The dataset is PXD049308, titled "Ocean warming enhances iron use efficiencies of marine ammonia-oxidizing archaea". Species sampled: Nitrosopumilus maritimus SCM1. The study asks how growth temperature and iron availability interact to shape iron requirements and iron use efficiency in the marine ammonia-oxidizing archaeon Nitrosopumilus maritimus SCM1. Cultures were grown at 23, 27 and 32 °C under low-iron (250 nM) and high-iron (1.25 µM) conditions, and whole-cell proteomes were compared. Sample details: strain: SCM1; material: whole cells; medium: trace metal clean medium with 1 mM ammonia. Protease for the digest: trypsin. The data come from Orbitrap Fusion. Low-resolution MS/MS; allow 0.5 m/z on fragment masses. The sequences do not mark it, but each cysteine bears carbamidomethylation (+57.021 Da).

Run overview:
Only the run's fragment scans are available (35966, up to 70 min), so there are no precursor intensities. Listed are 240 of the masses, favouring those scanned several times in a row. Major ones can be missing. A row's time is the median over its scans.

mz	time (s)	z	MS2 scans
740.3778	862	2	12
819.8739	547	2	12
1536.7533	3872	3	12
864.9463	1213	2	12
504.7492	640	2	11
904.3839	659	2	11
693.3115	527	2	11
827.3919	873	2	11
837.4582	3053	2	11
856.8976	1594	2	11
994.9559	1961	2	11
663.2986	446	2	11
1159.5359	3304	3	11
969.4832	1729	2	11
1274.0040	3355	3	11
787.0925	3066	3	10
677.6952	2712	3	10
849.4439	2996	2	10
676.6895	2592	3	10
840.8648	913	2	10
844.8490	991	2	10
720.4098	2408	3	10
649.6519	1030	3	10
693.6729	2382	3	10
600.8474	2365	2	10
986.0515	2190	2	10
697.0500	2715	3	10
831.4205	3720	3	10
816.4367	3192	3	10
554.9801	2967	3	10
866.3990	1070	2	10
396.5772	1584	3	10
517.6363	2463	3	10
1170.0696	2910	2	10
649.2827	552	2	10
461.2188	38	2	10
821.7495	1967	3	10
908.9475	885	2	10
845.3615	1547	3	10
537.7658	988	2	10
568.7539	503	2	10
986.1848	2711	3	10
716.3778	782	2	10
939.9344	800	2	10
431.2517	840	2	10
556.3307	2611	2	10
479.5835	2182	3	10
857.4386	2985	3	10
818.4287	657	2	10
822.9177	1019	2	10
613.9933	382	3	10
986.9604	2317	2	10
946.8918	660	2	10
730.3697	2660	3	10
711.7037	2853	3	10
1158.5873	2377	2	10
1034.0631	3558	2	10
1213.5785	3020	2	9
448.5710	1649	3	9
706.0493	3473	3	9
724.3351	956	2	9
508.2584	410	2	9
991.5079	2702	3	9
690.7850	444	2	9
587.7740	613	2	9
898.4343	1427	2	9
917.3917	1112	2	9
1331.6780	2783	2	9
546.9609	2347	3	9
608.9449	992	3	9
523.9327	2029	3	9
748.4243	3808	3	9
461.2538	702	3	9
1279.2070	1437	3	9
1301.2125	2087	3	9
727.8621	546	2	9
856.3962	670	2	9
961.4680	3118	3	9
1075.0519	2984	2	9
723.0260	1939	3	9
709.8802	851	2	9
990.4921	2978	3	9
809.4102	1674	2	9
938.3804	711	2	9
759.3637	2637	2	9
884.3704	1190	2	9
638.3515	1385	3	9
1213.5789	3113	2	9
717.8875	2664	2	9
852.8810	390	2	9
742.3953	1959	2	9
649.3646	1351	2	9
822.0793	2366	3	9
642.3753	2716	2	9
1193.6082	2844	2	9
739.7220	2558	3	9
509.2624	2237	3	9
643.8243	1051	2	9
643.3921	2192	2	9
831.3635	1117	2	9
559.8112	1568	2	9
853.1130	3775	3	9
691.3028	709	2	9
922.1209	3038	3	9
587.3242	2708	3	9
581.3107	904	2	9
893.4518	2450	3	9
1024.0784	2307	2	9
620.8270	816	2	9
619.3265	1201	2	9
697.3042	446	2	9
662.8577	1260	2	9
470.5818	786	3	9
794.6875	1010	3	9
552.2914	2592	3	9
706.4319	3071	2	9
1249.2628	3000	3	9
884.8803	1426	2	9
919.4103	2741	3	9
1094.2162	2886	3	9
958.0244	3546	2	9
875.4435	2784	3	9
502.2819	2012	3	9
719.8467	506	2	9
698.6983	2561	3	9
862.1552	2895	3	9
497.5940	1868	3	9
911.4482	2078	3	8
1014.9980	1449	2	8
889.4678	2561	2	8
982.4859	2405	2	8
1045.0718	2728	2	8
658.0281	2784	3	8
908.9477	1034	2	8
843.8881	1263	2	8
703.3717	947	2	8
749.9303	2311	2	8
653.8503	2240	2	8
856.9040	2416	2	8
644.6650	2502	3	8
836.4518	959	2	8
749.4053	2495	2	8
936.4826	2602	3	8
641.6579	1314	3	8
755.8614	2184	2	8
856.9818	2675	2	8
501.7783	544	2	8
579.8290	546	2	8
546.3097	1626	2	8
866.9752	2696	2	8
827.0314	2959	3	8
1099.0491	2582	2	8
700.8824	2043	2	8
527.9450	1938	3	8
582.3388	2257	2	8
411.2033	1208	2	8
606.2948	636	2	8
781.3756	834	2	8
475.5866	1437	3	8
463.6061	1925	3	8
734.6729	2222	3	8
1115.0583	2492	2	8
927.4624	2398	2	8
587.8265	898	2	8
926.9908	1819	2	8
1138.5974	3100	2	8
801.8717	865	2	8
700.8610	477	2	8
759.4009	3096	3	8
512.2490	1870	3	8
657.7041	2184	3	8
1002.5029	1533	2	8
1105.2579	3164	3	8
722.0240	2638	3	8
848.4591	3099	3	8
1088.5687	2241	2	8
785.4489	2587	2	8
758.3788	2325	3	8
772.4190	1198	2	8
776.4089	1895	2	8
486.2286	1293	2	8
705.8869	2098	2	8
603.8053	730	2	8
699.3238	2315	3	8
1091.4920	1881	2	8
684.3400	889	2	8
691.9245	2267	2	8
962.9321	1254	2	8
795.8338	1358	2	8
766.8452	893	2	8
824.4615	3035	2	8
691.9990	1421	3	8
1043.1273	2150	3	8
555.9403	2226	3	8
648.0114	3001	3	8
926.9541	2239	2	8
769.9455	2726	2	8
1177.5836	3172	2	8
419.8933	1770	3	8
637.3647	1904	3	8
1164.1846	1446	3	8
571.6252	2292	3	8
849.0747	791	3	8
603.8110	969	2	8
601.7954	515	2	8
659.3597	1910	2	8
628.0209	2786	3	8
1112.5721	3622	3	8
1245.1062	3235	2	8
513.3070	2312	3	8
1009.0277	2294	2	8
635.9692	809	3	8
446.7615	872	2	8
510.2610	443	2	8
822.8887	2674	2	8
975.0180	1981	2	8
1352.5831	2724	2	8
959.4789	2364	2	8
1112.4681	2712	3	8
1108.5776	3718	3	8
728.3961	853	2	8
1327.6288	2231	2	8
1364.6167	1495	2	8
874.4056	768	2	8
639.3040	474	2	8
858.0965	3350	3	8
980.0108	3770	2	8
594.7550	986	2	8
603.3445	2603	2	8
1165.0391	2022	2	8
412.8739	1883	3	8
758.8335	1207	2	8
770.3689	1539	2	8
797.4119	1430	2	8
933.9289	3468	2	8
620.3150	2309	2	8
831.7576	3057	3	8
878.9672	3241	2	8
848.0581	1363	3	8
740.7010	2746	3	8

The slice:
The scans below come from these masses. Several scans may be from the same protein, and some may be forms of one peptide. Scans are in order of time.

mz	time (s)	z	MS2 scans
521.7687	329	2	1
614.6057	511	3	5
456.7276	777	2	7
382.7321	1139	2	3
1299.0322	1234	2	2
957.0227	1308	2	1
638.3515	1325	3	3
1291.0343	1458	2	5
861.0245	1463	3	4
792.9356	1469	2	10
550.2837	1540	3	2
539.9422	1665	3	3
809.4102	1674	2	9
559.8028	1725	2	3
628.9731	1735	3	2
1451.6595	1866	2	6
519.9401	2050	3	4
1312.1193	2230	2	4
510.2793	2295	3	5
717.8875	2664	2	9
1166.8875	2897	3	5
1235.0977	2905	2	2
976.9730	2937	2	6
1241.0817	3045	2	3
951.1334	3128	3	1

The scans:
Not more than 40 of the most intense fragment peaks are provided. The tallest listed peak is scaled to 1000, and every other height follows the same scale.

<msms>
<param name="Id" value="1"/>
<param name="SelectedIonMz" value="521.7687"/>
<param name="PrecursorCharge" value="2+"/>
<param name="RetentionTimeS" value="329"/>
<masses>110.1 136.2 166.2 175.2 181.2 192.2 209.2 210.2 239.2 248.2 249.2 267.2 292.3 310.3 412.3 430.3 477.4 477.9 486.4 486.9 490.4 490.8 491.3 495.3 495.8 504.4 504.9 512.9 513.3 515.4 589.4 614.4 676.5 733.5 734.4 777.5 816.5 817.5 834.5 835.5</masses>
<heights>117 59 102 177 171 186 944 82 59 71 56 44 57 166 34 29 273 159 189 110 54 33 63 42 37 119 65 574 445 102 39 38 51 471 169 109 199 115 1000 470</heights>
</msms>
Fragment assignments: 175.2 [y1 +R], 490.4 [y4 +SLD], 589.4 [y5 +V], 676.5 [y6 +S], 733.5 [y7 +G], 834.5 [y8 +T], 486.4 [y9++ +H], 209.2 [b2 +AH], 310.3 [b3 +T], 816.5 [y8-H2O], 477.4 [y9-H2O++], 292.3 [b3-H2O], 181.2 [a2], 512.9 [p-H2O++], 110.1 [Imm-H], 734.4 [y7 isotope], 835.5 [y8 isotope]
Candidate sequences:
- AHTGSVSLDR, 99%

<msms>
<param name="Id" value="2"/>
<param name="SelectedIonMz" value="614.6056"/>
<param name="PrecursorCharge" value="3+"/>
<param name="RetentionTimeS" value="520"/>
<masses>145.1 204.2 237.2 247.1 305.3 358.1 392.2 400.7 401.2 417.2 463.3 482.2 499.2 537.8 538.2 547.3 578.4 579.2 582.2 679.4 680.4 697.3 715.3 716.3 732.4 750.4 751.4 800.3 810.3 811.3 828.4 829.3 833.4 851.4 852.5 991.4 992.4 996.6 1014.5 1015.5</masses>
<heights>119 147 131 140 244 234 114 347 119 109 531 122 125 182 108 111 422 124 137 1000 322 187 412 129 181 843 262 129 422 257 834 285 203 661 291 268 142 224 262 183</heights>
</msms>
Fragment assignments: 204.2 [y2 +GK], 305.3 [y3 +T], 463.3 [y5 +GT], 578.4 [y6 +D], 679.4 [y7 +T], 750.4 [y8 +A], 851.4 [y9 +T], 1014.5 [y10 +Y], 499.2 [b4], 715.3 [b6 +DT], 358.1 [b6++], 828.4 [b7 +I], 991.4 [b8 +Y], 582.2 [b10++ +TA], 417.2 [y9-H2O++], 482.2 [b4-NH3], 697.3 [b6-H2O], 810.3 [b7-H2O], 537.8 [b9-H2O++], 247.1 [a2], 800.3 [a7], 579.2 [y6 isotope], 680.4 [y7 isotope], 716.3 [b6 isotope], 751.4 [y8 isotope], 811.3 [b7-H2O isotope], 829.3 [b7 isotope], 852.5 [y9 isotope], 992.4 [b8 isotope], 1015.5 [y10 isotope]
Candidate sequences:
- CNSHDTIYTATDGTTGK, 99%

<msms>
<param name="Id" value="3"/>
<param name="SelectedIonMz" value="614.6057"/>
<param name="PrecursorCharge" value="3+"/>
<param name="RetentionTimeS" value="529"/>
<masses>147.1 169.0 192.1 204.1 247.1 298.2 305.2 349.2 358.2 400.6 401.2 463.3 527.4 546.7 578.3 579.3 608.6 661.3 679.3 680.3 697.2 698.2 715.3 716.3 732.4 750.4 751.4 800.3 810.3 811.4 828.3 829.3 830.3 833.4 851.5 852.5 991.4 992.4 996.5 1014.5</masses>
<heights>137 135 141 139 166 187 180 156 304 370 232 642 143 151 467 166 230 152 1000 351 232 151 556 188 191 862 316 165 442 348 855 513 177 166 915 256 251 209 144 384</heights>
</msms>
The same precursor as scan 2 and at about the same time. Recurring here: scan 2's b8, y3, y5, y6, y7, y8, y9 and y10.
Fragment assignments: 147.1 [y1 +K], 305.2 [y3 +TG], 463.3 [y5 +GT], 578.3 [y6 +D], 679.3 [y7 +T], 750.4 [y8 +A], 851.5 [y9 +T], 1014.5 [y10 +Y], 715.3 [b6], 358.2 [b6++], 828.3 [b7 +I], 991.4 [b8 +Y], 546.7 [b9++ +T], 661.3 [y7-H2O], 996.5 [y10-H2O], 697.2 [b6-H2O], 810.3 [b7-H2O], 247.1 [a2], 204.1 [y2 or y4++], 608.6 [p-H2O+++], 579.3 [y6 isotope], 680.3 [y7 isotope], 716.3 [b6 isotope], 751.4 [y8 isotope], 829.3 [b7 isotope], 852.5 [y9 isotope]
Candidate sequences:
- CNSHDTIYTATDGTTGK, 99%

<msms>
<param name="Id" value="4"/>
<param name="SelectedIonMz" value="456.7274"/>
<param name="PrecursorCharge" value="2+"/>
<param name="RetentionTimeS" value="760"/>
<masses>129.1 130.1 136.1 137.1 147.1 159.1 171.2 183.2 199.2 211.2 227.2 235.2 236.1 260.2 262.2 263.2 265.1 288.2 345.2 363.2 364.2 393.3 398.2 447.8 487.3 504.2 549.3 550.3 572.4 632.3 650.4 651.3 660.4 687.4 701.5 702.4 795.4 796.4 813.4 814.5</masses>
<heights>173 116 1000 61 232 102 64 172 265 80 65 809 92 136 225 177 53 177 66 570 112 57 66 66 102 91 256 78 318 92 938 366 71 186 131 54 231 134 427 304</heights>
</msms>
Fragment assignments: 147.1 [y1 +K], 262.2 [y2 +D], 363.2 [y3 +T], 549.3 [y4 +W], 650.4 [y5 +T], 813.4 [y6 +Y], 263.2 [b2 +VY], 364.2 [b3 +T], 550.3 [b4 +W], 129.1 [y1-H2O], 345.2 [y3-H2O], 632.3 [y5-H2O], 795.4 [y6-H2O], 398.2 [y6-H2O++], 235.2 [a2], 447.8 [p-H2O++], 136.1 [Imm-Y], 159.1 [Imm-W]
Candidate sequences:
- VYTWTDK, 99%

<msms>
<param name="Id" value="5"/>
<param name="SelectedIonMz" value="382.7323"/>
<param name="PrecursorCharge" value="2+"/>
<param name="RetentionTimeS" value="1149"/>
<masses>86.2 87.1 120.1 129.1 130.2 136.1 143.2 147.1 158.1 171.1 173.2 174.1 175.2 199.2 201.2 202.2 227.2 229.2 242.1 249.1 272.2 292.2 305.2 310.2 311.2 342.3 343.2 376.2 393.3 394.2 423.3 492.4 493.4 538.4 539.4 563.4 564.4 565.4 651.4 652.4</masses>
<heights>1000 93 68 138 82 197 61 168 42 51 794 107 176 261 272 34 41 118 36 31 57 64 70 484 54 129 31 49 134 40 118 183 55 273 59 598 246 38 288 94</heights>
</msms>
Fragment assignments: no ion series assigned
Candidate sequences: no reliable match

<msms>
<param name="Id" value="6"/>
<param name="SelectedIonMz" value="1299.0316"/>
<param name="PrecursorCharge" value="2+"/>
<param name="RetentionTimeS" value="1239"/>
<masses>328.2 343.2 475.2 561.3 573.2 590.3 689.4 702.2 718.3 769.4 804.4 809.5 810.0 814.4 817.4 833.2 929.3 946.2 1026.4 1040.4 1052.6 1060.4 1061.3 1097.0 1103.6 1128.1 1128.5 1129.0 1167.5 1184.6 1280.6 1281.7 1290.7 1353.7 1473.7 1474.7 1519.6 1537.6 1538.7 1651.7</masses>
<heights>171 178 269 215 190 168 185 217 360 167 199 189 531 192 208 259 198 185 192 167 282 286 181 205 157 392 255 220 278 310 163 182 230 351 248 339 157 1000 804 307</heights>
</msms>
Fragment assignments: 561.3 [y5], 689.4 [y6 +Q], 804.4 [y7 +D], 1052.6 [y9 +TM(+15.99)], 1167.5 [y10 +D], 1353.7 [y12 +GE], 1537.6 [y14 +PS], 769.4 [y14++], 1651.7 [y15 +N], 1128.1 [y20++], 343.2 [b3 +IND], 702.2 [b6 +PDF], 817.4 [b7 +D], 1060.4 [b9 +EN], 1519.6 [y14-H2O], 929.3 [b8-NH3], 1061.3 [b9 isotope], 1538.7 [y14 isotope]
Candidate sequences:
- INDPDFDENPSGEDTM(+15.99)DQDDALK, 99%

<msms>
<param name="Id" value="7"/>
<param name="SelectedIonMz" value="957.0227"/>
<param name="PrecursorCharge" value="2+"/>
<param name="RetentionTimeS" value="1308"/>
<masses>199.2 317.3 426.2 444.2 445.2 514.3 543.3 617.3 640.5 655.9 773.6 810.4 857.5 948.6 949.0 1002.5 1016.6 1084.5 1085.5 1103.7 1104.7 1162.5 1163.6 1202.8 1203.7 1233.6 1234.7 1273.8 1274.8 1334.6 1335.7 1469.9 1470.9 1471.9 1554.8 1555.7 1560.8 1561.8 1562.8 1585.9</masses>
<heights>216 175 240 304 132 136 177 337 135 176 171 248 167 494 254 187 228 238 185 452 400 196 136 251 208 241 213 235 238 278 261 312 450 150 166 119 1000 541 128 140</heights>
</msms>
Fragment assignments: 317.3 [y3 +GLK], 773.6 [y8], 1016.6 [y11 +GSV], 1103.7 [y12 +S], 1202.8 [y13 +V], 1273.8 [y14 +A], 1469.9 [y16 +PV], 444.2 [b4], 640.5 [b6 +PV], 810.4 [b8 +AV], 426.2 [b4-H2O], 1104.7 [y12 isotope], 1203.7 [y13 isotope]
Candidate sequences:
- EAKDPVAVSGSVSAGQIGLK, 90%

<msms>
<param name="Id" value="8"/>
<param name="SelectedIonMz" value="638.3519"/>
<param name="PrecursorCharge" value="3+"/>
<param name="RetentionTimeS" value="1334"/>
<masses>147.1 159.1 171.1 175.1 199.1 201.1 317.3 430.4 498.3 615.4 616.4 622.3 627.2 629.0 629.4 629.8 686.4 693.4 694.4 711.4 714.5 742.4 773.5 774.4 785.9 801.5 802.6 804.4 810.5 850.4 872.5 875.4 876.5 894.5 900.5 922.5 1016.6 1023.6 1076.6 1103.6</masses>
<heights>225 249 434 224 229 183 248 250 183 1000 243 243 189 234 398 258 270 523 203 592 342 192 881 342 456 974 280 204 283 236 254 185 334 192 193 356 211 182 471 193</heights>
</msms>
The same neutral mass as scan 7, at another charge and at about the same time. The peaks in common include scan 7's b8, y3, y8, y11 and y12.
Fragment assignments: 147.1 [y1 +K], 317.3 [y3 +GL], 159.1 [y3++], 430.4 [y4 +I], 615.4 [y6 +GQ], 686.4 [y7 +A], 773.5 [y8 +S], 872.5 [y9 +V], 1016.6 [y11 +GS], 1103.6 [y12 +S], 201.1 [b2 +EA], 711.4 [b7], 810.5 [b8 +V], 742.4 [b16++], 622.3 [b6-H2O], 693.4 [b7-H2O], 1023.6 [b11-H2O], 616.4 [y6 isotope], 774.4 [y8 isotope]
Candidate sequences:
- EAKDPVAVSGSVSAGQIGLK, 99%

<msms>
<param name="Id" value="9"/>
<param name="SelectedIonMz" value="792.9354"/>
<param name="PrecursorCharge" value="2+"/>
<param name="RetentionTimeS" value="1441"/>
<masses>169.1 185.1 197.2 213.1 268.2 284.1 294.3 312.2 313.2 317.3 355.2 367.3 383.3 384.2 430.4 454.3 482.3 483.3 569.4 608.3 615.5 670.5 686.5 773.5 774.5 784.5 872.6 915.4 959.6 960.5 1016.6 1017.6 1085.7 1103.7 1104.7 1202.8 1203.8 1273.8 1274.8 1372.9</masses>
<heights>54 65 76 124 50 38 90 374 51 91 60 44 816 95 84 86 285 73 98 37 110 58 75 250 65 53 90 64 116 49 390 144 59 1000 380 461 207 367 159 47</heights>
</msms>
Relative to scan 7, the neutral mass is about 328.17 Da lighter. The peaks in common include that scan's y3, y8, y11, y12, y13 and y14. Shifted by that mass: scan 7's b6 to 312.2 (b3 here), b8 to 482.3 (b5 here).
Fragment assignments: 317.3 [y3 +GLK], 430.4 [y4 +I], 615.5 [y6 +GQ], 686.5 [y7 +A], 773.5 [y8 +S], 872.6 [y9 +V], 959.6 [y10 +S], 1016.6 [y11 +G], 1103.7 [y12 +S], 1202.8 [y13 +V], 1273.8 [y14 +A], 1372.9 [y15 +V], 213.1 [b2 +DP], 312.2 [b3 +V], 383.3 [b4 +A], 482.3 [b5 +V], 569.4 [b6 +S], 1085.7 [y12-H2O], 294.3 [b3-H2O], 608.3 [b7-H2O], 185.1 [a2], 284.1 [a3], 355.2 [a4], 454.3 [a5], 384.2 [b4 isotope], 483.3 [b5 isotope], 774.5 [y8 isotope], 960.5 [y10 isotope], 1017.6 [y11 isotope], 1104.7 [y12 isotope], 1203.8 [y13 isotope], 1274.8 [y14 isotope]
Candidate sequences:
- DPVAVSGSVSAGQIGLK, 99%

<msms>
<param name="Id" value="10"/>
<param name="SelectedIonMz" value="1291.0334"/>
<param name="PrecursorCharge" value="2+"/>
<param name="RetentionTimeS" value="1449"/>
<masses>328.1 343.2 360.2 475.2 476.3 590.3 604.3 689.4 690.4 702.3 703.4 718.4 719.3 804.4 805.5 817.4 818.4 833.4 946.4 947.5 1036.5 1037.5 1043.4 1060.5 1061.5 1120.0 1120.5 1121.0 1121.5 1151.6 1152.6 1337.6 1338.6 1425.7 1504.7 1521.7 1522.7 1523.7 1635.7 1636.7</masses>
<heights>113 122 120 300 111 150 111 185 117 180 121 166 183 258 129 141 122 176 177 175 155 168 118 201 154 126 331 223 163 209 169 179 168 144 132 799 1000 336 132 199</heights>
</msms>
Compared with scan 6, this peptide measures about 16.00 Da lighter. The peaks in common include that scan's b3, b6, b7, b9, y6 and y7. Moved by the same mass: that scan's y9 to 1036.5, y10 to 1151.6, y12 to 1337.6, y14 to 1521.7, y15 to 1635.7.
Fragment assignments: 689.4 [y6], 804.4 [y7 +D], 1036.5 [y9 +TM], 1151.6 [y10 +D], 1337.6 [y12 +GE], 1521.7 [y14 +PS], 1635.7 [y15 +N], 1120.0 [y20++], 343.2 [b3 +IND], 702.3 [b6 +PDF], 817.4 [b7 +D], 946.4 [b8 +E], 1060.5 [b9 +N], 1504.7 [y14-NH3], 1043.4 [b9-NH3], 805.5 [y7 isotope], 1061.5 [b9 isotope], 1152.6 [y10 isotope], 1338.6 [y12 isotope]
Candidate sequences:
- INDPDFDENPSGEDTMDQDDALK, 90%

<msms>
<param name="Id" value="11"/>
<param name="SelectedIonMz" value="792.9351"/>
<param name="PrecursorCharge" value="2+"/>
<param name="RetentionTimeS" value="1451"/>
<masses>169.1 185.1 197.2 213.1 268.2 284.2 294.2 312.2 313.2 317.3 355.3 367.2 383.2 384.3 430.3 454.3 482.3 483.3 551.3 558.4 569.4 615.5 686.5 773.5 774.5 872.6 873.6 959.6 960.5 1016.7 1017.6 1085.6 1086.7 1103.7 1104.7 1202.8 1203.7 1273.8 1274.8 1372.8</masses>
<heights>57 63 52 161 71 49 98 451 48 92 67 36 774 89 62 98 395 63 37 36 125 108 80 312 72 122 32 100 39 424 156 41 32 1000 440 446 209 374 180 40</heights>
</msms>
Same precursor as scan 9 and at about the same time. The peaks in common include that scan's y8, y9, y10, y11, y12, y13, y14 and y15.
Fragment assignments: 317.3 [y3 +GLK], 430.3 [y4 +I], 558.4 [y5 +Q], 615.5 [y6 +G], 686.5 [y7 +A], 773.5 [y8 +S], 872.6 [y9 +V], 959.6 [y10 +S], 1016.7 [y11 +G], 1103.7 [y12 +S], 1202.8 [y13 +V], 1273.8 [y14 +A], 1372.8 [y15 +V], 213.1 [b2 +DP], 312.2 [b3 +V], 383.2 [b4 +A], 482.3 [b5 +V], 569.4 [b6 +S], 1085.6 [y12-H2O], 294.2 [b3-H2O], 551.3 [b6-H2O], 185.1 [a2], 284.2 [a3], 355.3 [a4], 454.3 [a5], 384.3 [b4 isotope], 483.3 [b5 isotope], 774.5 [y8 isotope], 873.6 [y9 isotope], 960.5 [y10 isotope], 1017.6 [y11 isotope], 1104.7 [y12 isotope], 1203.7 [y13 isotope], 1274.8 [y14 isotope]
Candidate sequences:
- DPVAVSGSVSAGQIGLK, 99%

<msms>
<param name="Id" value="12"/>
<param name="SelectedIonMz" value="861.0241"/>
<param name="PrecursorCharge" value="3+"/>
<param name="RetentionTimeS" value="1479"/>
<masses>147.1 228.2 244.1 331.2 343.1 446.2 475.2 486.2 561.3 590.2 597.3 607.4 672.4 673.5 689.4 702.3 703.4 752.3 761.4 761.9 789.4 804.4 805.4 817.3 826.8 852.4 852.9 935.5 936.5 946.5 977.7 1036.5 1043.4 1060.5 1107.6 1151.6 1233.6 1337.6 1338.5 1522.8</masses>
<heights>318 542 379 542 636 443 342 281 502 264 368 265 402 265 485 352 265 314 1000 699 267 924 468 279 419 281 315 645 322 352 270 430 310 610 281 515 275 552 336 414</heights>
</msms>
The same neutral mass as scan 10, in a different charge state and at about the same time. The peaks in common include scan 10's b7, b8, b9, y6, y7, y9, y10 and y12.
Fragment assignments: 147.1 [y1 +K], 331.2 [y3 +AL], 446.2 [y4 +D], 561.3 [y5 +D], 689.4 [y6 +Q], 804.4 [y7 +D], 935.5 [y8 +M], 1036.5 [y9 +T], 1151.6 [y10 +D], 1337.6 [y12 +GE], 761.4 [y14++ +PS], 228.2 [b2 +IN], 343.1 [b3 +D], 702.3 [b6 +PDF], 817.3 [b7 +D], 946.5 [b8 +E], 1060.5 [b9 +N], 672.4 [y6-NH3], 1043.4 [b9-NH3], 789.4 [a7], 805.4 [y7 isotope], 936.5 [y8 isotope], 1338.5 [y12 isotope]
Candidate sequences:
- INDPDFDENPSGEDTMDQDDALK, 99%

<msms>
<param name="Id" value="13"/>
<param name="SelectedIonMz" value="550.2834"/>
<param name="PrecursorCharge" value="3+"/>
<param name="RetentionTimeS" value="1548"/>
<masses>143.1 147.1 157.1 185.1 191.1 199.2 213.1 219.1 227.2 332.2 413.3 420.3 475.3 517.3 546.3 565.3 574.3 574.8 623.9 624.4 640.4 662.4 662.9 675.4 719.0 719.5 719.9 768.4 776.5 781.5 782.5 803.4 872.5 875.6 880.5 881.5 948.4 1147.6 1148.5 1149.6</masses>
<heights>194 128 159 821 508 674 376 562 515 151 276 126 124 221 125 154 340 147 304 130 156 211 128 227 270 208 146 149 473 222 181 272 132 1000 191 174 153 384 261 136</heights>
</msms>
Fragment assignments: 147.1 [y1 +K], 413.3 [y3 +HE], 640.4 [y5 +NI], 803.4 [y6 +Y], 517.3 [y8++ +TE], 1147.6 [y10 +GG], 574.3 [y10++], 623.9 [y11++ +V], 219.1 [b2 +FA], 332.2 [b3 +L], 565.3 [y10-H2O++], 191.1 [a2], 1148.5 [y10 isotope]
Candidate sequences:
- FALAVGGTEYNIHEK, 99%

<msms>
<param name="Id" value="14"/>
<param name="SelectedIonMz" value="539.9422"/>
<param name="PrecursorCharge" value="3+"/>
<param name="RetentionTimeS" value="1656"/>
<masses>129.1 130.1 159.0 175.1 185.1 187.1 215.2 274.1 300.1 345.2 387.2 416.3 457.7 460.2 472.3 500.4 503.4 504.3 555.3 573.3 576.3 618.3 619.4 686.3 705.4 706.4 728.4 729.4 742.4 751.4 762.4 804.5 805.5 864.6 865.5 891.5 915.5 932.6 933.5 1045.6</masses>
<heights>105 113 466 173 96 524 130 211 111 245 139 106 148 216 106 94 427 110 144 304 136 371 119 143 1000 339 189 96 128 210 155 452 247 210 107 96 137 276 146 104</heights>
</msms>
Fragment assignments: 175.1 [y1 +R], 345.2 [y3 +GI], 416.3 [y4 +A], 503.4 [y5 +S], 618.3 [y6 +D], 705.4 [y7 +S], 804.5 [y8 +V], 932.6 [y9 +Q], 1045.6 [y10 +I], 187.1 [b2 +DA], 274.1 [b3 +S], 460.2 [b5 +GE], 573.3 [b6 +I], 686.3 [b7 +I], 915.5 [y9-NH3], 555.3 [b6-H2O], 159.0 [a2], 457.7 [b9++ or y9-H2O++], 504.3 [y5 isotope], 619.4 [y6 isotope], 706.4 [y7 isotope], 805.5 [y8 isotope], 933.5 [y9 isotope]
Candidate sequences:
- DASGEIIQVSDSAGIR, 99%

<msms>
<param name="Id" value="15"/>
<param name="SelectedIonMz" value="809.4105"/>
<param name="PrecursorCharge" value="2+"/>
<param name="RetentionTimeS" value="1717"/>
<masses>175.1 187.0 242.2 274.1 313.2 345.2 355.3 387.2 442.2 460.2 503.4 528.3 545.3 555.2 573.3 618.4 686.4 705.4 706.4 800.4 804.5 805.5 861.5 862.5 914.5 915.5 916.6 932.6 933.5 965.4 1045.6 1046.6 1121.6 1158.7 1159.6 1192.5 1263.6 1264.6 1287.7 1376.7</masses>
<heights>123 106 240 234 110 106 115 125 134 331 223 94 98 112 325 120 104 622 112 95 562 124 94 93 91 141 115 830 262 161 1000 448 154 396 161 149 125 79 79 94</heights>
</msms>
The same neutral mass as scan 14, at another charge. Shared peaks include that scan's y1, y3, y5, y6, y7, y8, y9 and y10.
Fragment assignments: 175.1 [y1 +R], 345.2 [y3 +GI], 503.4 [y5 +SA], 618.4 [y6 +D], 705.4 [y7 +S], 804.5 [y8 +V], 932.6 [y9 +Q], 1045.6 [y10 +I], 1158.7 [y11 +I], 1287.7 [y12 +E], 187.0 [b2 +DA], 274.1 [b3 +S], 460.2 [b5 +GE], 573.3 [b6 +I], 686.4 [b7 +I], 914.5 [y9-H2O], 915.5 [y9-NH3], 313.2 [b4-H2O], 442.2 [b5-H2O], 555.2 [b6-H2O], 545.3 [a6], 800.4 [p-H2O++], 706.4 [y7 isotope], 805.5 [y8 isotope], 933.5 [y9 isotope], 1046.6 [y10 isotope], 1159.6 [y11 isotope]
Candidate sequences:
- DASGEIIQVSDSAGIR, 99%

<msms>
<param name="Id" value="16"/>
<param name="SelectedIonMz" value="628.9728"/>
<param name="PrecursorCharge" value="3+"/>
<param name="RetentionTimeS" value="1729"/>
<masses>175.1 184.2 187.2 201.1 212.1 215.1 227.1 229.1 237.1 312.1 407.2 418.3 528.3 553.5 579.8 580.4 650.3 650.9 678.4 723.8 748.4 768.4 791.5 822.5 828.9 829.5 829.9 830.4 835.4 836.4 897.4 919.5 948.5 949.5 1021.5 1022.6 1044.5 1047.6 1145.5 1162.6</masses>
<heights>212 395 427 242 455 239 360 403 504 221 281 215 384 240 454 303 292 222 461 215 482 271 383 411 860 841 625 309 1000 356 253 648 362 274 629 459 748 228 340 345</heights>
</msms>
Fragment assignments: 175.1 [y1 +R], 312.1 [y2 +H], 528.3 [y4 +SE], 748.4 [y6 +GY], 835.4 [y7 +S], 418.3 [y7++], 948.5 [y8 +L], 1047.6 [y9 +V], 1162.6 [y10 +D], 650.3 [y11++ +H], 723.8 [y12++ +F], 828.9 [y14++ +PI], 229.1 [b2 +NN], 201.1 [a2], 836.4 [y7 isotope], 949.5 [y8 isotope]
Candidate sequences:
- NNPIFHDVLSGYSEHR, 99%

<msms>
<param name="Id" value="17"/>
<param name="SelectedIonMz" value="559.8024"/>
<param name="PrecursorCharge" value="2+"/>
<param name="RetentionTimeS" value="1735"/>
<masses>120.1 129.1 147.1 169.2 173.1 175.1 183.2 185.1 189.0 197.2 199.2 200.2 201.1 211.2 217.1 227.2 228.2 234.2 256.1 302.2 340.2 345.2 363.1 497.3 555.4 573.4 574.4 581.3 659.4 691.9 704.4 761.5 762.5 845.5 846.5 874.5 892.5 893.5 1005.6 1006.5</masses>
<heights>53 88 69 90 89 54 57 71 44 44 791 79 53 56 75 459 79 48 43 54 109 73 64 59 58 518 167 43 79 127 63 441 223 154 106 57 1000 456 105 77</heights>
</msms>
Fragment assignments: 147.1 [y1 +K], 234.2 [y2 +S], 363.1 [y3 +E], 573.4 [y5 +PI], 704.4 [y6 +M], 761.5 [y7 +G], 892.5 [y8 +M], 1005.6 [y9 +L], 227.2 [b2 +LL], 129.1 [y1-H2O], 217.1 [y2-NH3], 345.2 [y3-H2O], 555.4 [y5-H2O], 874.5 [y8-H2O], 340.2 [b3-H2O], 199.2 [a2], 574.4 [y5 isotope], 762.5 [y7 isotope], 893.5 [y8 isotope], 1006.5 [y9 isotope]
Candidate sequences:
- LLMGMPIESK, 99%

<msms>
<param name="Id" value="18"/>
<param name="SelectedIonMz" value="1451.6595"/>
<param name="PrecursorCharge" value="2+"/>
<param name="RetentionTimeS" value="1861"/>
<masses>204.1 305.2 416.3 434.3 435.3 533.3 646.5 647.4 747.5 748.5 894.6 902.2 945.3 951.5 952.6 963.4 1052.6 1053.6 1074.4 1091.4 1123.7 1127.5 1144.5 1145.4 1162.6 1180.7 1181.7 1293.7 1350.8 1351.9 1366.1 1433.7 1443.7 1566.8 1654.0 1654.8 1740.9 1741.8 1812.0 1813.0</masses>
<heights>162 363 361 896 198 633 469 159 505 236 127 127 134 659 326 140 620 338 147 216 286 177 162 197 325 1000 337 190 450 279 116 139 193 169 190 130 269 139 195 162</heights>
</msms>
Fragment assignments: 204.1 [y2 +GK], 305.2 [y3 +T], 434.3 [y4 +E], 533.3 [y5 +V], 646.5 [y6 +L], 747.5 [y7 +T], 894.6 [y8 +F], 951.5 [y9 +G], 1052.6 [y10 +T], 1123.7 [y11 +A], 1180.7 [y12 +G], 1293.7 [y13 +L], 1350.8 [y14 +G], 1566.8 [y16 +DT], 1654.0 [y17 +S], 1740.9 [y18 +S], 1812.0 [y19 +A], 963.4 [b9], 1091.4 [b10 +Q], 1162.6 [b11 +A], 416.3 [y4-H2O], 945.3 [b9-H2O], 1074.4 [b10-NH3], 1144.5 [b11-H2O], 1145.4 [b11-NH3], 1433.7 [b14-H2O or y15-H2O], 435.3 [y4 isotope], 647.4 [y6 isotope], 748.5 [y7 isotope], 952.6 [y9 isotope], 1053.6 [y10 isotope], 1181.7 [y12 isotope], 1351.9 [y14 isotope], 1654.8 [y17 isotope], 1741.8 [y18 isotope], 1813.0 [y19 isotope]
Candidate sequences:
- TAQGTCDDNQASSDTGLGATGFTLVETGK, 99%

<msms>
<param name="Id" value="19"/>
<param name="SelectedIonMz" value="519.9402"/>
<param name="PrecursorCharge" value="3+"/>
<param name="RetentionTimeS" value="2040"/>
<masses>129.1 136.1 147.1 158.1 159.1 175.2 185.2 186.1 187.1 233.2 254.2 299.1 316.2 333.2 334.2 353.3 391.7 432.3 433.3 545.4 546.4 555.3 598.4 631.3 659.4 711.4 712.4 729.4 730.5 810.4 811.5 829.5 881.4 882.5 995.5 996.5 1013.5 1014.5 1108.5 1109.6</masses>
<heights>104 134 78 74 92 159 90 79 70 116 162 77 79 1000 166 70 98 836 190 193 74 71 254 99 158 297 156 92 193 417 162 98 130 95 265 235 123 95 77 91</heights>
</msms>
Fragment assignments: 175.2 [y1 +R], 333.2 [y3 +GT], 432.3 [y4 +V], 545.4 [y5 +L], 659.4 [y6 +N], 730.5 [y7 +A], 829.5 [y8 +V], 729.4 [b6], 1013.5 [b9 +VAN], 158.1 [y1-NH3], 316.2 [y3-NH3], 711.4 [b6-H2O], 810.4 [b7-H2O], 881.4 [b8-H2O], 995.5 [b9-H2O], 1108.5 [b10-H2O], 1109.6 [b10-NH3], 433.3 [y4 isotope], 546.4 [y5 isotope], 712.4 [b6-H2O isotope], 811.5 [b7-H2O isotope], 1014.5 [b9 isotope]
Candidate sequences:
- ESDFHLVANLVGTR, 99%

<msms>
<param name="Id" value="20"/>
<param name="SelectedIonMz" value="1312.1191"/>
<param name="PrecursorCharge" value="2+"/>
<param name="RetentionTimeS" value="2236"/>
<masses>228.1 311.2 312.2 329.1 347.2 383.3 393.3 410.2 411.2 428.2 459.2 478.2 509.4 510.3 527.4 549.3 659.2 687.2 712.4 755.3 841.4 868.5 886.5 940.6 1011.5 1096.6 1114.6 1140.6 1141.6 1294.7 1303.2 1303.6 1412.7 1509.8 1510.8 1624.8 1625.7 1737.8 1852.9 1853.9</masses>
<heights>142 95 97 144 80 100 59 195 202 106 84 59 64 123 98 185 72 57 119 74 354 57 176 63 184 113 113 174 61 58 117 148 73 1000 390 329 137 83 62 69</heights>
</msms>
Fragment assignments: 347.2 [y3 +ATR], 478.2 [y4 +M], 549.3 [y5 +A], 712.4 [y6 +Y], 841.4 [y7 +E], 940.6 [y8 +V], 1011.5 [y9 +A], 1140.6 [y10 +E], 1509.8 [y14], 755.3 [y14++], 1624.8 [y15 +D], 1737.8 [y16 +I], 1852.9 [y17 +D], 228.1 [b2 +QV], 329.1 [b3 +T], 428.2 [b4 +V], 527.4 [b5 +V], 886.5 [b8 +DED], 1114.6 [b10 +ID], 311.2 [b3-H2O], 312.2 [b3-NH3], 410.2 [b4-H2O], 411.2 [b4-NH3], 509.4 [b5-H2O], 510.3 [b5-NH3], 868.5 [b8-H2O], 1096.6 [b10-H2O], 1303.2 [p-H2O++], 1141.6 [y10 isotope], 1510.8 [y14 isotope], 1625.7 [y15 isotope], 1853.9 [y17 isotope]
Candidate sequences:
- QVTVVDEDIDPNSAEAVEYAMATR, 99%

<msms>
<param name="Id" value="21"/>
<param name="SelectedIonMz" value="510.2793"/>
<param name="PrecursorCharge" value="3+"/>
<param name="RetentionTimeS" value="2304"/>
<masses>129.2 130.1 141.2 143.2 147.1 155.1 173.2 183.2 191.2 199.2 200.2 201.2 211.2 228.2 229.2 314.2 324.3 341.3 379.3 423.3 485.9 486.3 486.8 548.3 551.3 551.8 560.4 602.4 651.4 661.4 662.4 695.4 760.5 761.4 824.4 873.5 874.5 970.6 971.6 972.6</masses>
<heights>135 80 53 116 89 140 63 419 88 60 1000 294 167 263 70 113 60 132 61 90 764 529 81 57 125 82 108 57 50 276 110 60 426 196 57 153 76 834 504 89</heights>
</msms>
Fragment assignments: 147.1 [y1 +K], 423.3 [y3 +FE], 560.4 [y4 +H], 661.4 [y5 +T], 760.5 [y6 +V], 873.5 [y7 +I], 970.6 [y8 +P], 551.3 [y9++ +M], 651.4 [y11++ +LS], 228.2 [b2 +NL], 341.3 [b3 +L], 129.2 [y1-H2O], 211.2 [b2-NH3], 200.2 [a2], 662.4 [y5 isotope], 761.4 [y6 isotope], 874.5 [y7 isotope], 971.6 [y8 isotope]
Candidate sequences:
- NLLSMPIVTHFEK, 99%

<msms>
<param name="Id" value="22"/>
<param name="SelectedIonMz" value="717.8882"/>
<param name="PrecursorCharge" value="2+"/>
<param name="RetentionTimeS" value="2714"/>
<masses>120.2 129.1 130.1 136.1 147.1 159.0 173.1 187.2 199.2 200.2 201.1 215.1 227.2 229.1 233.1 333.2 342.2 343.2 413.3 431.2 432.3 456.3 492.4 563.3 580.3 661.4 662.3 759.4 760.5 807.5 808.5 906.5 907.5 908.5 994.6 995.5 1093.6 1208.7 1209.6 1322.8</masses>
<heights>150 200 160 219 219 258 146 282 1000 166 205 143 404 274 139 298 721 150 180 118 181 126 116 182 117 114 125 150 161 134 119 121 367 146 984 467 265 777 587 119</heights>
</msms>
Fragment assignments: 147.1 [y1 +K], 333.2 [y2 +W], 432.3 [y3 +V], 760.5 [y6 +NDV], 907.5 [y7 +F], 994.6 [y8 +S], 1093.6 [y9 +V], 1208.7 [y10 +D], 661.4 [y11++ +L], 227.2 [b2 +LL], 342.2 [b3 +D], 129.1 [y1-H2O], 199.2 [a2], 413.3 [a4], 120.2 [Imm-F], 159.0 [Imm-W], 908.5 [y7 isotope], 995.5 [y8 isotope], 1209.6 [y10 isotope]
Candidate sequences:
- LLDVSFNDVVWK, 99%

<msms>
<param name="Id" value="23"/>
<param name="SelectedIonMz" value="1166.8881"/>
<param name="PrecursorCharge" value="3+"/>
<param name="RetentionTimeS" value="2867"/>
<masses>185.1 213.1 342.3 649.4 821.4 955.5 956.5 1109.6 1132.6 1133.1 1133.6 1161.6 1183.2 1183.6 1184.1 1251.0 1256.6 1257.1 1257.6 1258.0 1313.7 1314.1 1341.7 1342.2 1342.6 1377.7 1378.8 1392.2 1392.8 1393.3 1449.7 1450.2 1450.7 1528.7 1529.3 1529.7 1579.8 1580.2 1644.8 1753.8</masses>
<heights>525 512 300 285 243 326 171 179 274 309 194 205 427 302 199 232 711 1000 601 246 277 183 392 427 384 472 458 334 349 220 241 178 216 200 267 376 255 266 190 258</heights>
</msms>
Fragment assignments: 649.4 [y7], 821.4 [y9 +GD], 1132.6 [y23++], 1183.2 [y24++ +T], 1256.6 [y25++ +F], 1341.7 [y27++ +GI], 1392.2 [y28++ +T], 1449.7 [y29++ +D], 1528.7 [y31++ +GT], 213.1 [b2 +LV], 342.3 [b3 +E], 185.1 [a2]
Candidate sequences:
- LVETGTDTGIFTGEVILTGFTSHDADGDGTTGDAK, 90%

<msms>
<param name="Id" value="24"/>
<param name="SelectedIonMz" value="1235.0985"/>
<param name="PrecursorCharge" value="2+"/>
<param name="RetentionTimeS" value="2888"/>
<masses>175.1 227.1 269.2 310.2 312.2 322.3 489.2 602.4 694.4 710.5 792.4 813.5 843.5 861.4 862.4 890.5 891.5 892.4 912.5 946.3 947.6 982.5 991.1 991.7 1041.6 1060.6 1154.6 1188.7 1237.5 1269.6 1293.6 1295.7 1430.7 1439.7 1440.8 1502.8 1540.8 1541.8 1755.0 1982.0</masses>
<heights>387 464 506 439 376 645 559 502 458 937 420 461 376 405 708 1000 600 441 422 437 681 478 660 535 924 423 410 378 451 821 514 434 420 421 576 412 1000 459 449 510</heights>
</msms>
Fragment assignments: 322.3 [y2 +FR], 813.5 [y6], 912.5 [y7 +V], 1041.6 [y8 +E], 1154.6 [y9 +I], 1269.6 [y10 +D], 1439.7 [y12 +GL], 1540.8 [y13 +T], 1755.0 [y15 +TI], 991.1 [y17++ +PE], 489.2 [b5], 175.1 [a2 or y1], 1541.8 [y13 isotope]
Candidate sequences:
- SDNATPETITGLDIEVNYVDFR, 99%

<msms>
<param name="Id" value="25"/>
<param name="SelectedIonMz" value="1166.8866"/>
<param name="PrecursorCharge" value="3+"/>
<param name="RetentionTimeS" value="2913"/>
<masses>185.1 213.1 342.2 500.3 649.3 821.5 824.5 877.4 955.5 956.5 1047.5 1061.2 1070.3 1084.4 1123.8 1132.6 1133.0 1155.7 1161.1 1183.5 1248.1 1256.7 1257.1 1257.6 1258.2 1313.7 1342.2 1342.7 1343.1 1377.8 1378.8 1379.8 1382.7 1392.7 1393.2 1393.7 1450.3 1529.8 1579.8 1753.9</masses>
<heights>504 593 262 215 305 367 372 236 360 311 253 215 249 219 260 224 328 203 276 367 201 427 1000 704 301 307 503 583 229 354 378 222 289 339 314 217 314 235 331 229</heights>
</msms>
Same precursor as scan 23. The peaks in common include that scan's b2, b3, y7, y9, y23++ and y25++.
Fragment assignments: 649.3 [y7], 821.5 [y9 +GD], 1132.6 [y23++], 1256.7 [y25++ +FT], 213.1 [b2 +LV], 342.2 [b3 +E], 500.3 [b5 +TG], 185.1 [a2], 1161.1 [p-H2O+++]
Candidate sequences:
- LVETGTDTGIFTGEVILTGFTSHDADGDGTTGDAK, 60%
- none of these, 40%

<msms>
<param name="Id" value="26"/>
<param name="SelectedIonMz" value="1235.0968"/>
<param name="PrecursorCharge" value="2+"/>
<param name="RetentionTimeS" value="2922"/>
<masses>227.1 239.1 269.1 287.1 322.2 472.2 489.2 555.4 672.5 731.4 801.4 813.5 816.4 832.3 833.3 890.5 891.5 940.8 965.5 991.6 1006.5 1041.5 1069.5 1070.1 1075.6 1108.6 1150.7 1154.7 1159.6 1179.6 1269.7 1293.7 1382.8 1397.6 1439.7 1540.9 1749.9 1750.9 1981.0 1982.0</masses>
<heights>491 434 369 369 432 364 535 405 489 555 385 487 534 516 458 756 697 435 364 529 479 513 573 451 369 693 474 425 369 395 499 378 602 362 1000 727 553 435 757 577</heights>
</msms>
Same precursor as scan 24. Shared peaks include that scan's b5, y2, y6, y8, y9, y10, y12 and y13.
Fragment assignments: 322.2 [y2 +FR], 813.5 [y6], 1041.5 [y8 +EV], 1154.7 [y9 +I], 1269.7 [y10 +D], 1382.8 [y11 +L], 1439.7 [y12 +G], 1540.9 [y13 +T], 1981.0 [y17], 489.2 [b5], 816.4 [b8 +PET], 472.2 [b5-NH3], 1069.5 [b11-H2O], 1982.0 [y17 isotope]
Candidate sequences:
- SDNATPETITGLDIEVNYVDFR, 90%

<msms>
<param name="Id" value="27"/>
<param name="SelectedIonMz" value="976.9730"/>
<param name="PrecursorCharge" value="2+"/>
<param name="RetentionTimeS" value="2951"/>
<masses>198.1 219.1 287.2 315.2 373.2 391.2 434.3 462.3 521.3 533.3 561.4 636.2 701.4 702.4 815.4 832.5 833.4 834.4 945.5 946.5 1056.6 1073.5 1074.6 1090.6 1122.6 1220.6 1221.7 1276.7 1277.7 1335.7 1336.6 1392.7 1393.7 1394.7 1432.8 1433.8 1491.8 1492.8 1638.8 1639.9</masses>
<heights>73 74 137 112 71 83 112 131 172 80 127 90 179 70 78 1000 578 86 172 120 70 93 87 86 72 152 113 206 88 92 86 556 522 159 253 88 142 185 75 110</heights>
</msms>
Fragment assignments: 521.3 [y3 +WCR], 636.2 [y4 +D], 832.5 [y6 +PV], 945.5 [y7 +I], 1073.5 [y8 +Q], 1220.6 [y9 +F], 1335.7 [y10 +D], 1392.7 [y11 +G], 1491.8 [y12 +V], 1638.8 [y13 +F], 315.2 [b4], 462.3 [b5 +F], 561.4 [b6 +V], 1432.8 [b14], 815.4 [y6-NH3], 1056.6 [y8-NH3], 198.1 [b3-H2O], 287.2 [a4], 434.3 [a5], 533.3 [a6], 833.4 [y6 isotope], 946.5 [y7 isotope], 1221.7 [y9 isotope], 1336.6 [y10 isotope], 1393.7 [y11 isotope], 1433.8 [b14 isotope]
Candidate sequences:
- ASGVFVGDFQIPVDWCR, 99%

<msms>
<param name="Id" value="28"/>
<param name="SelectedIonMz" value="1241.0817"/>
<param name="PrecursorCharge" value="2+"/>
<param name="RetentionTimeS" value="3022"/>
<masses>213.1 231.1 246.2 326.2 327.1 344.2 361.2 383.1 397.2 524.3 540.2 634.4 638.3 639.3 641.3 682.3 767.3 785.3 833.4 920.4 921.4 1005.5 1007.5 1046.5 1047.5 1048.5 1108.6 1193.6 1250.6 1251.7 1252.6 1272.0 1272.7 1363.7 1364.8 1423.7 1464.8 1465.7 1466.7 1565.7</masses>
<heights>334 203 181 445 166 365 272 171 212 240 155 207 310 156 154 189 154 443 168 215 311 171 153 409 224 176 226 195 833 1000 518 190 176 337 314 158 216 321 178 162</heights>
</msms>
Fragment assignments: 246.2 [y2 +VK], 361.2 [y3 +D], 524.3 [y4 +Y], 638.3 [y5 +N], 785.3 [y6 +F], 1046.5 [y8 +NF], 1193.6 [y9 +F], 1250.6 [y10 +G], 1363.7 [y11 +I], 682.3 [y11++], 1464.8 [y12 +T], 1565.7 [y13 +T], 231.1 [b2 +ET], 344.2 [b3 +L], 213.1 [b2-H2O], 326.2 [b3-H2O], 540.2 [b5-H2O], 639.3 [y5 isotope], 1047.5 [y8 isotope], 1364.8 [y11 isotope]
Candidate sequences:
- ETLVDEDNTTIGFNFFNYDVK, 99%

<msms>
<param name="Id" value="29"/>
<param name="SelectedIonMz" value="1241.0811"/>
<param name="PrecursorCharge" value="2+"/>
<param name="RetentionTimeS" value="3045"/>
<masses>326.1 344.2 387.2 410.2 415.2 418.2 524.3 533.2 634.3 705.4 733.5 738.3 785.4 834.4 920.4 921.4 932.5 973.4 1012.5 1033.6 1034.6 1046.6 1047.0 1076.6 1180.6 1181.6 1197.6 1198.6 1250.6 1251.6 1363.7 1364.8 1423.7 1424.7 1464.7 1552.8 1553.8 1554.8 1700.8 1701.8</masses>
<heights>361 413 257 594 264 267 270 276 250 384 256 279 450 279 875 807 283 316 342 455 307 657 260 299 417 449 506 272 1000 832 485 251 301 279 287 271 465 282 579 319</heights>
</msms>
The same precursor as scan 28 and at about the same time. Shared peaks include that scan's b3, y4, y6, y8, y10, y11 and y12.
Fragment assignments: 524.3 [y4], 785.4 [y6 +FN], 932.5 [y7 +F], 1046.6 [y8 +N], 1250.6 [y10 +GF], 1363.7 [y11 +I], 1464.7 [y12 +T], 344.2 [b3 +ETL], 326.1 [b3-H2O], 415.2 [a4], 1251.6 [y10 isotope], 1364.8 [y11 isotope]
Candidate sequences:
- ETLVDEDNTTIGFNFFNYDVK, 90%

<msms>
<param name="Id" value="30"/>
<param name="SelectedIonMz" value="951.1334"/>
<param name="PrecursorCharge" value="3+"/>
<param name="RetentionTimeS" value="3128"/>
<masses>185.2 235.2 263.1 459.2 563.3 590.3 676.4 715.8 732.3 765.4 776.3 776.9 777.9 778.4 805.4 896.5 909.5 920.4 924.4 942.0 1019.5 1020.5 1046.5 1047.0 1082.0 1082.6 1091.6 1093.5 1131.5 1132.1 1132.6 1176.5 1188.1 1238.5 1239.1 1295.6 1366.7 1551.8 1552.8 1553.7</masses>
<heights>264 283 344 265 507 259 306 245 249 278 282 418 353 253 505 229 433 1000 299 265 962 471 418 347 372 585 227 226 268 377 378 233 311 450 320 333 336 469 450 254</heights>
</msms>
Fragment assignments: 563.3 [y5], 676.4 [y6 +I], 805.4 [y7 +E], 920.4 [y8 +D], 1019.5 [y9 +V], 1132.6 [y10 +L], 1366.7 [y12 +SF], 1046.5 [y18++], 1082.0 [y19++ +A], 1131.5 [y20++ +V], 1188.1 [y21++ +I], 1239.1 [y22++ +T], 263.1 [b2 +VY], 590.3 [b5 +ITI], 732.3 [y13-H2O++], 715.8 [y19-H2O+++], 459.2 [b4-H2O], 1091.6 [b10-H2O], 235.2 [a2], 1020.5 [y9 isotope]
Candidate sequences:
- VYITIVAPDHNFDSFLVDEIGESDR, 99%

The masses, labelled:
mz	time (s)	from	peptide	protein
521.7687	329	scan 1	AHTGSVSLDR	Uncharacterized protein (A9A5U2)
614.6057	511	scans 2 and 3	CNSHDTIYTATDGTTGK	Uncharacterized protein (A9A5U2)
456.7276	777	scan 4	VYTWTDK	Uncharacterized protein (A9A5U2)
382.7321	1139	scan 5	unknown	-
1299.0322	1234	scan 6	INDPDFDENPSGEDTM(+15.99)DQDDALK	Uncharacterized protein (A9A5U2)
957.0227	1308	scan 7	EAKDPVAVSGSVSAGQIGLK	Uncharacterized protein (A9A5U2)
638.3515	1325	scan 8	EAKDPVAVSGSVSAGQIGLK	Uncharacterized protein (A9A5U2)
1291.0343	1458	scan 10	INDPDFDENPSGEDTMDQDDALK	Uncharacterized protein (A9A5U2)
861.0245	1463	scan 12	INDPDFDENPSGEDTMDQDDALK	Uncharacterized protein (A9A5U2)
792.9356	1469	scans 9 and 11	DPVAVSGSVSAGQIGLK	Uncharacterized protein (A9A5U2)
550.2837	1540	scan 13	FALAVGGTEYNIHEK	Anhydromevalonate phosphate decarboxylase (A9A615)
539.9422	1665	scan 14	DASGEIIQVSDSAGIR	Uncharacterized protein (A9A5U2)
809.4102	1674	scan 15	DASGEIIQVSDSAGIR	Uncharacterized protein (A9A5U2)
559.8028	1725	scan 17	LLMGMPIESK	Anhydromevalonate phosphate decarboxylase (A9A615)
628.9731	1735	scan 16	NNPIFHDVLSGYSEHR	Anhydromevalonate phosphate decarboxylase (A9A615)
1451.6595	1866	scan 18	TAQGTCDDNQASSDTGLGATGFTLVETGK	Uncharacterized protein (A9A5U2)
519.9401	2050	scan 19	ESDFHLVANLVGTR	Anhydromevalonate phosphate decarboxylase (A9A615)
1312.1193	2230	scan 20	QVTVVDEDIDPNSAEAVEYAMATR	Anhydromevalonate phosphate decarboxylase (A9A615)
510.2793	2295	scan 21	NLLSMPIVTHFEK	Anhydromevalonate phosphate decarboxylase (A9A615)
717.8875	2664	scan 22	LLDVSFNDVVWK	Uncharacterized protein (A9A5U2)
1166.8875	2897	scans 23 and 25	LVETGTDTGIFTGEVILTGFTSHDADGDGTTGDAK	Uncharacterized protein (A9A5U2)
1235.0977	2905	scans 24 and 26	SDNATPETITGLDIEVNYVDFR	Uncharacterized protein (A9A5U2)
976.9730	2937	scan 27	ASGVFVGDFQIPVDWCR	Uncharacterized protein (A9A5U2)
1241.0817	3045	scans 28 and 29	ETLVDEDNTTIGFNFFNYDVK	Uncharacterized protein (A9A5U2)
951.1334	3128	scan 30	VYITIVAPDHNFDSFLVDEIGESDR	Uncharacterized protein (A9A5U2)

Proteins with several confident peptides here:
- Scans 1, 2, 3, 4, 6, 7, 8, 9, 10, 11, 12, 14, 15, 18, 22, 23, 24, 26, 27, 28, 29 and 30: 14 peptides of Uncharacterized protein (Nmar_1201, A9A5U2). These scans cover residues 196-215, 607-627, 889-994, 1049-1071, 1140-1156, 1349-1380 and 1397-1431 of its 1708 residues. Scan 25 may belong here too.
- Scans 13, 16, 17, 19, 20 and 21: 6 peptides of Anhydromevalonate phosphate decarboxylase (Nmar_1597, A9A615). These scans cover residues 50-63, 66-80, 106-118, 275-300 and 355-378 of its 443 residues.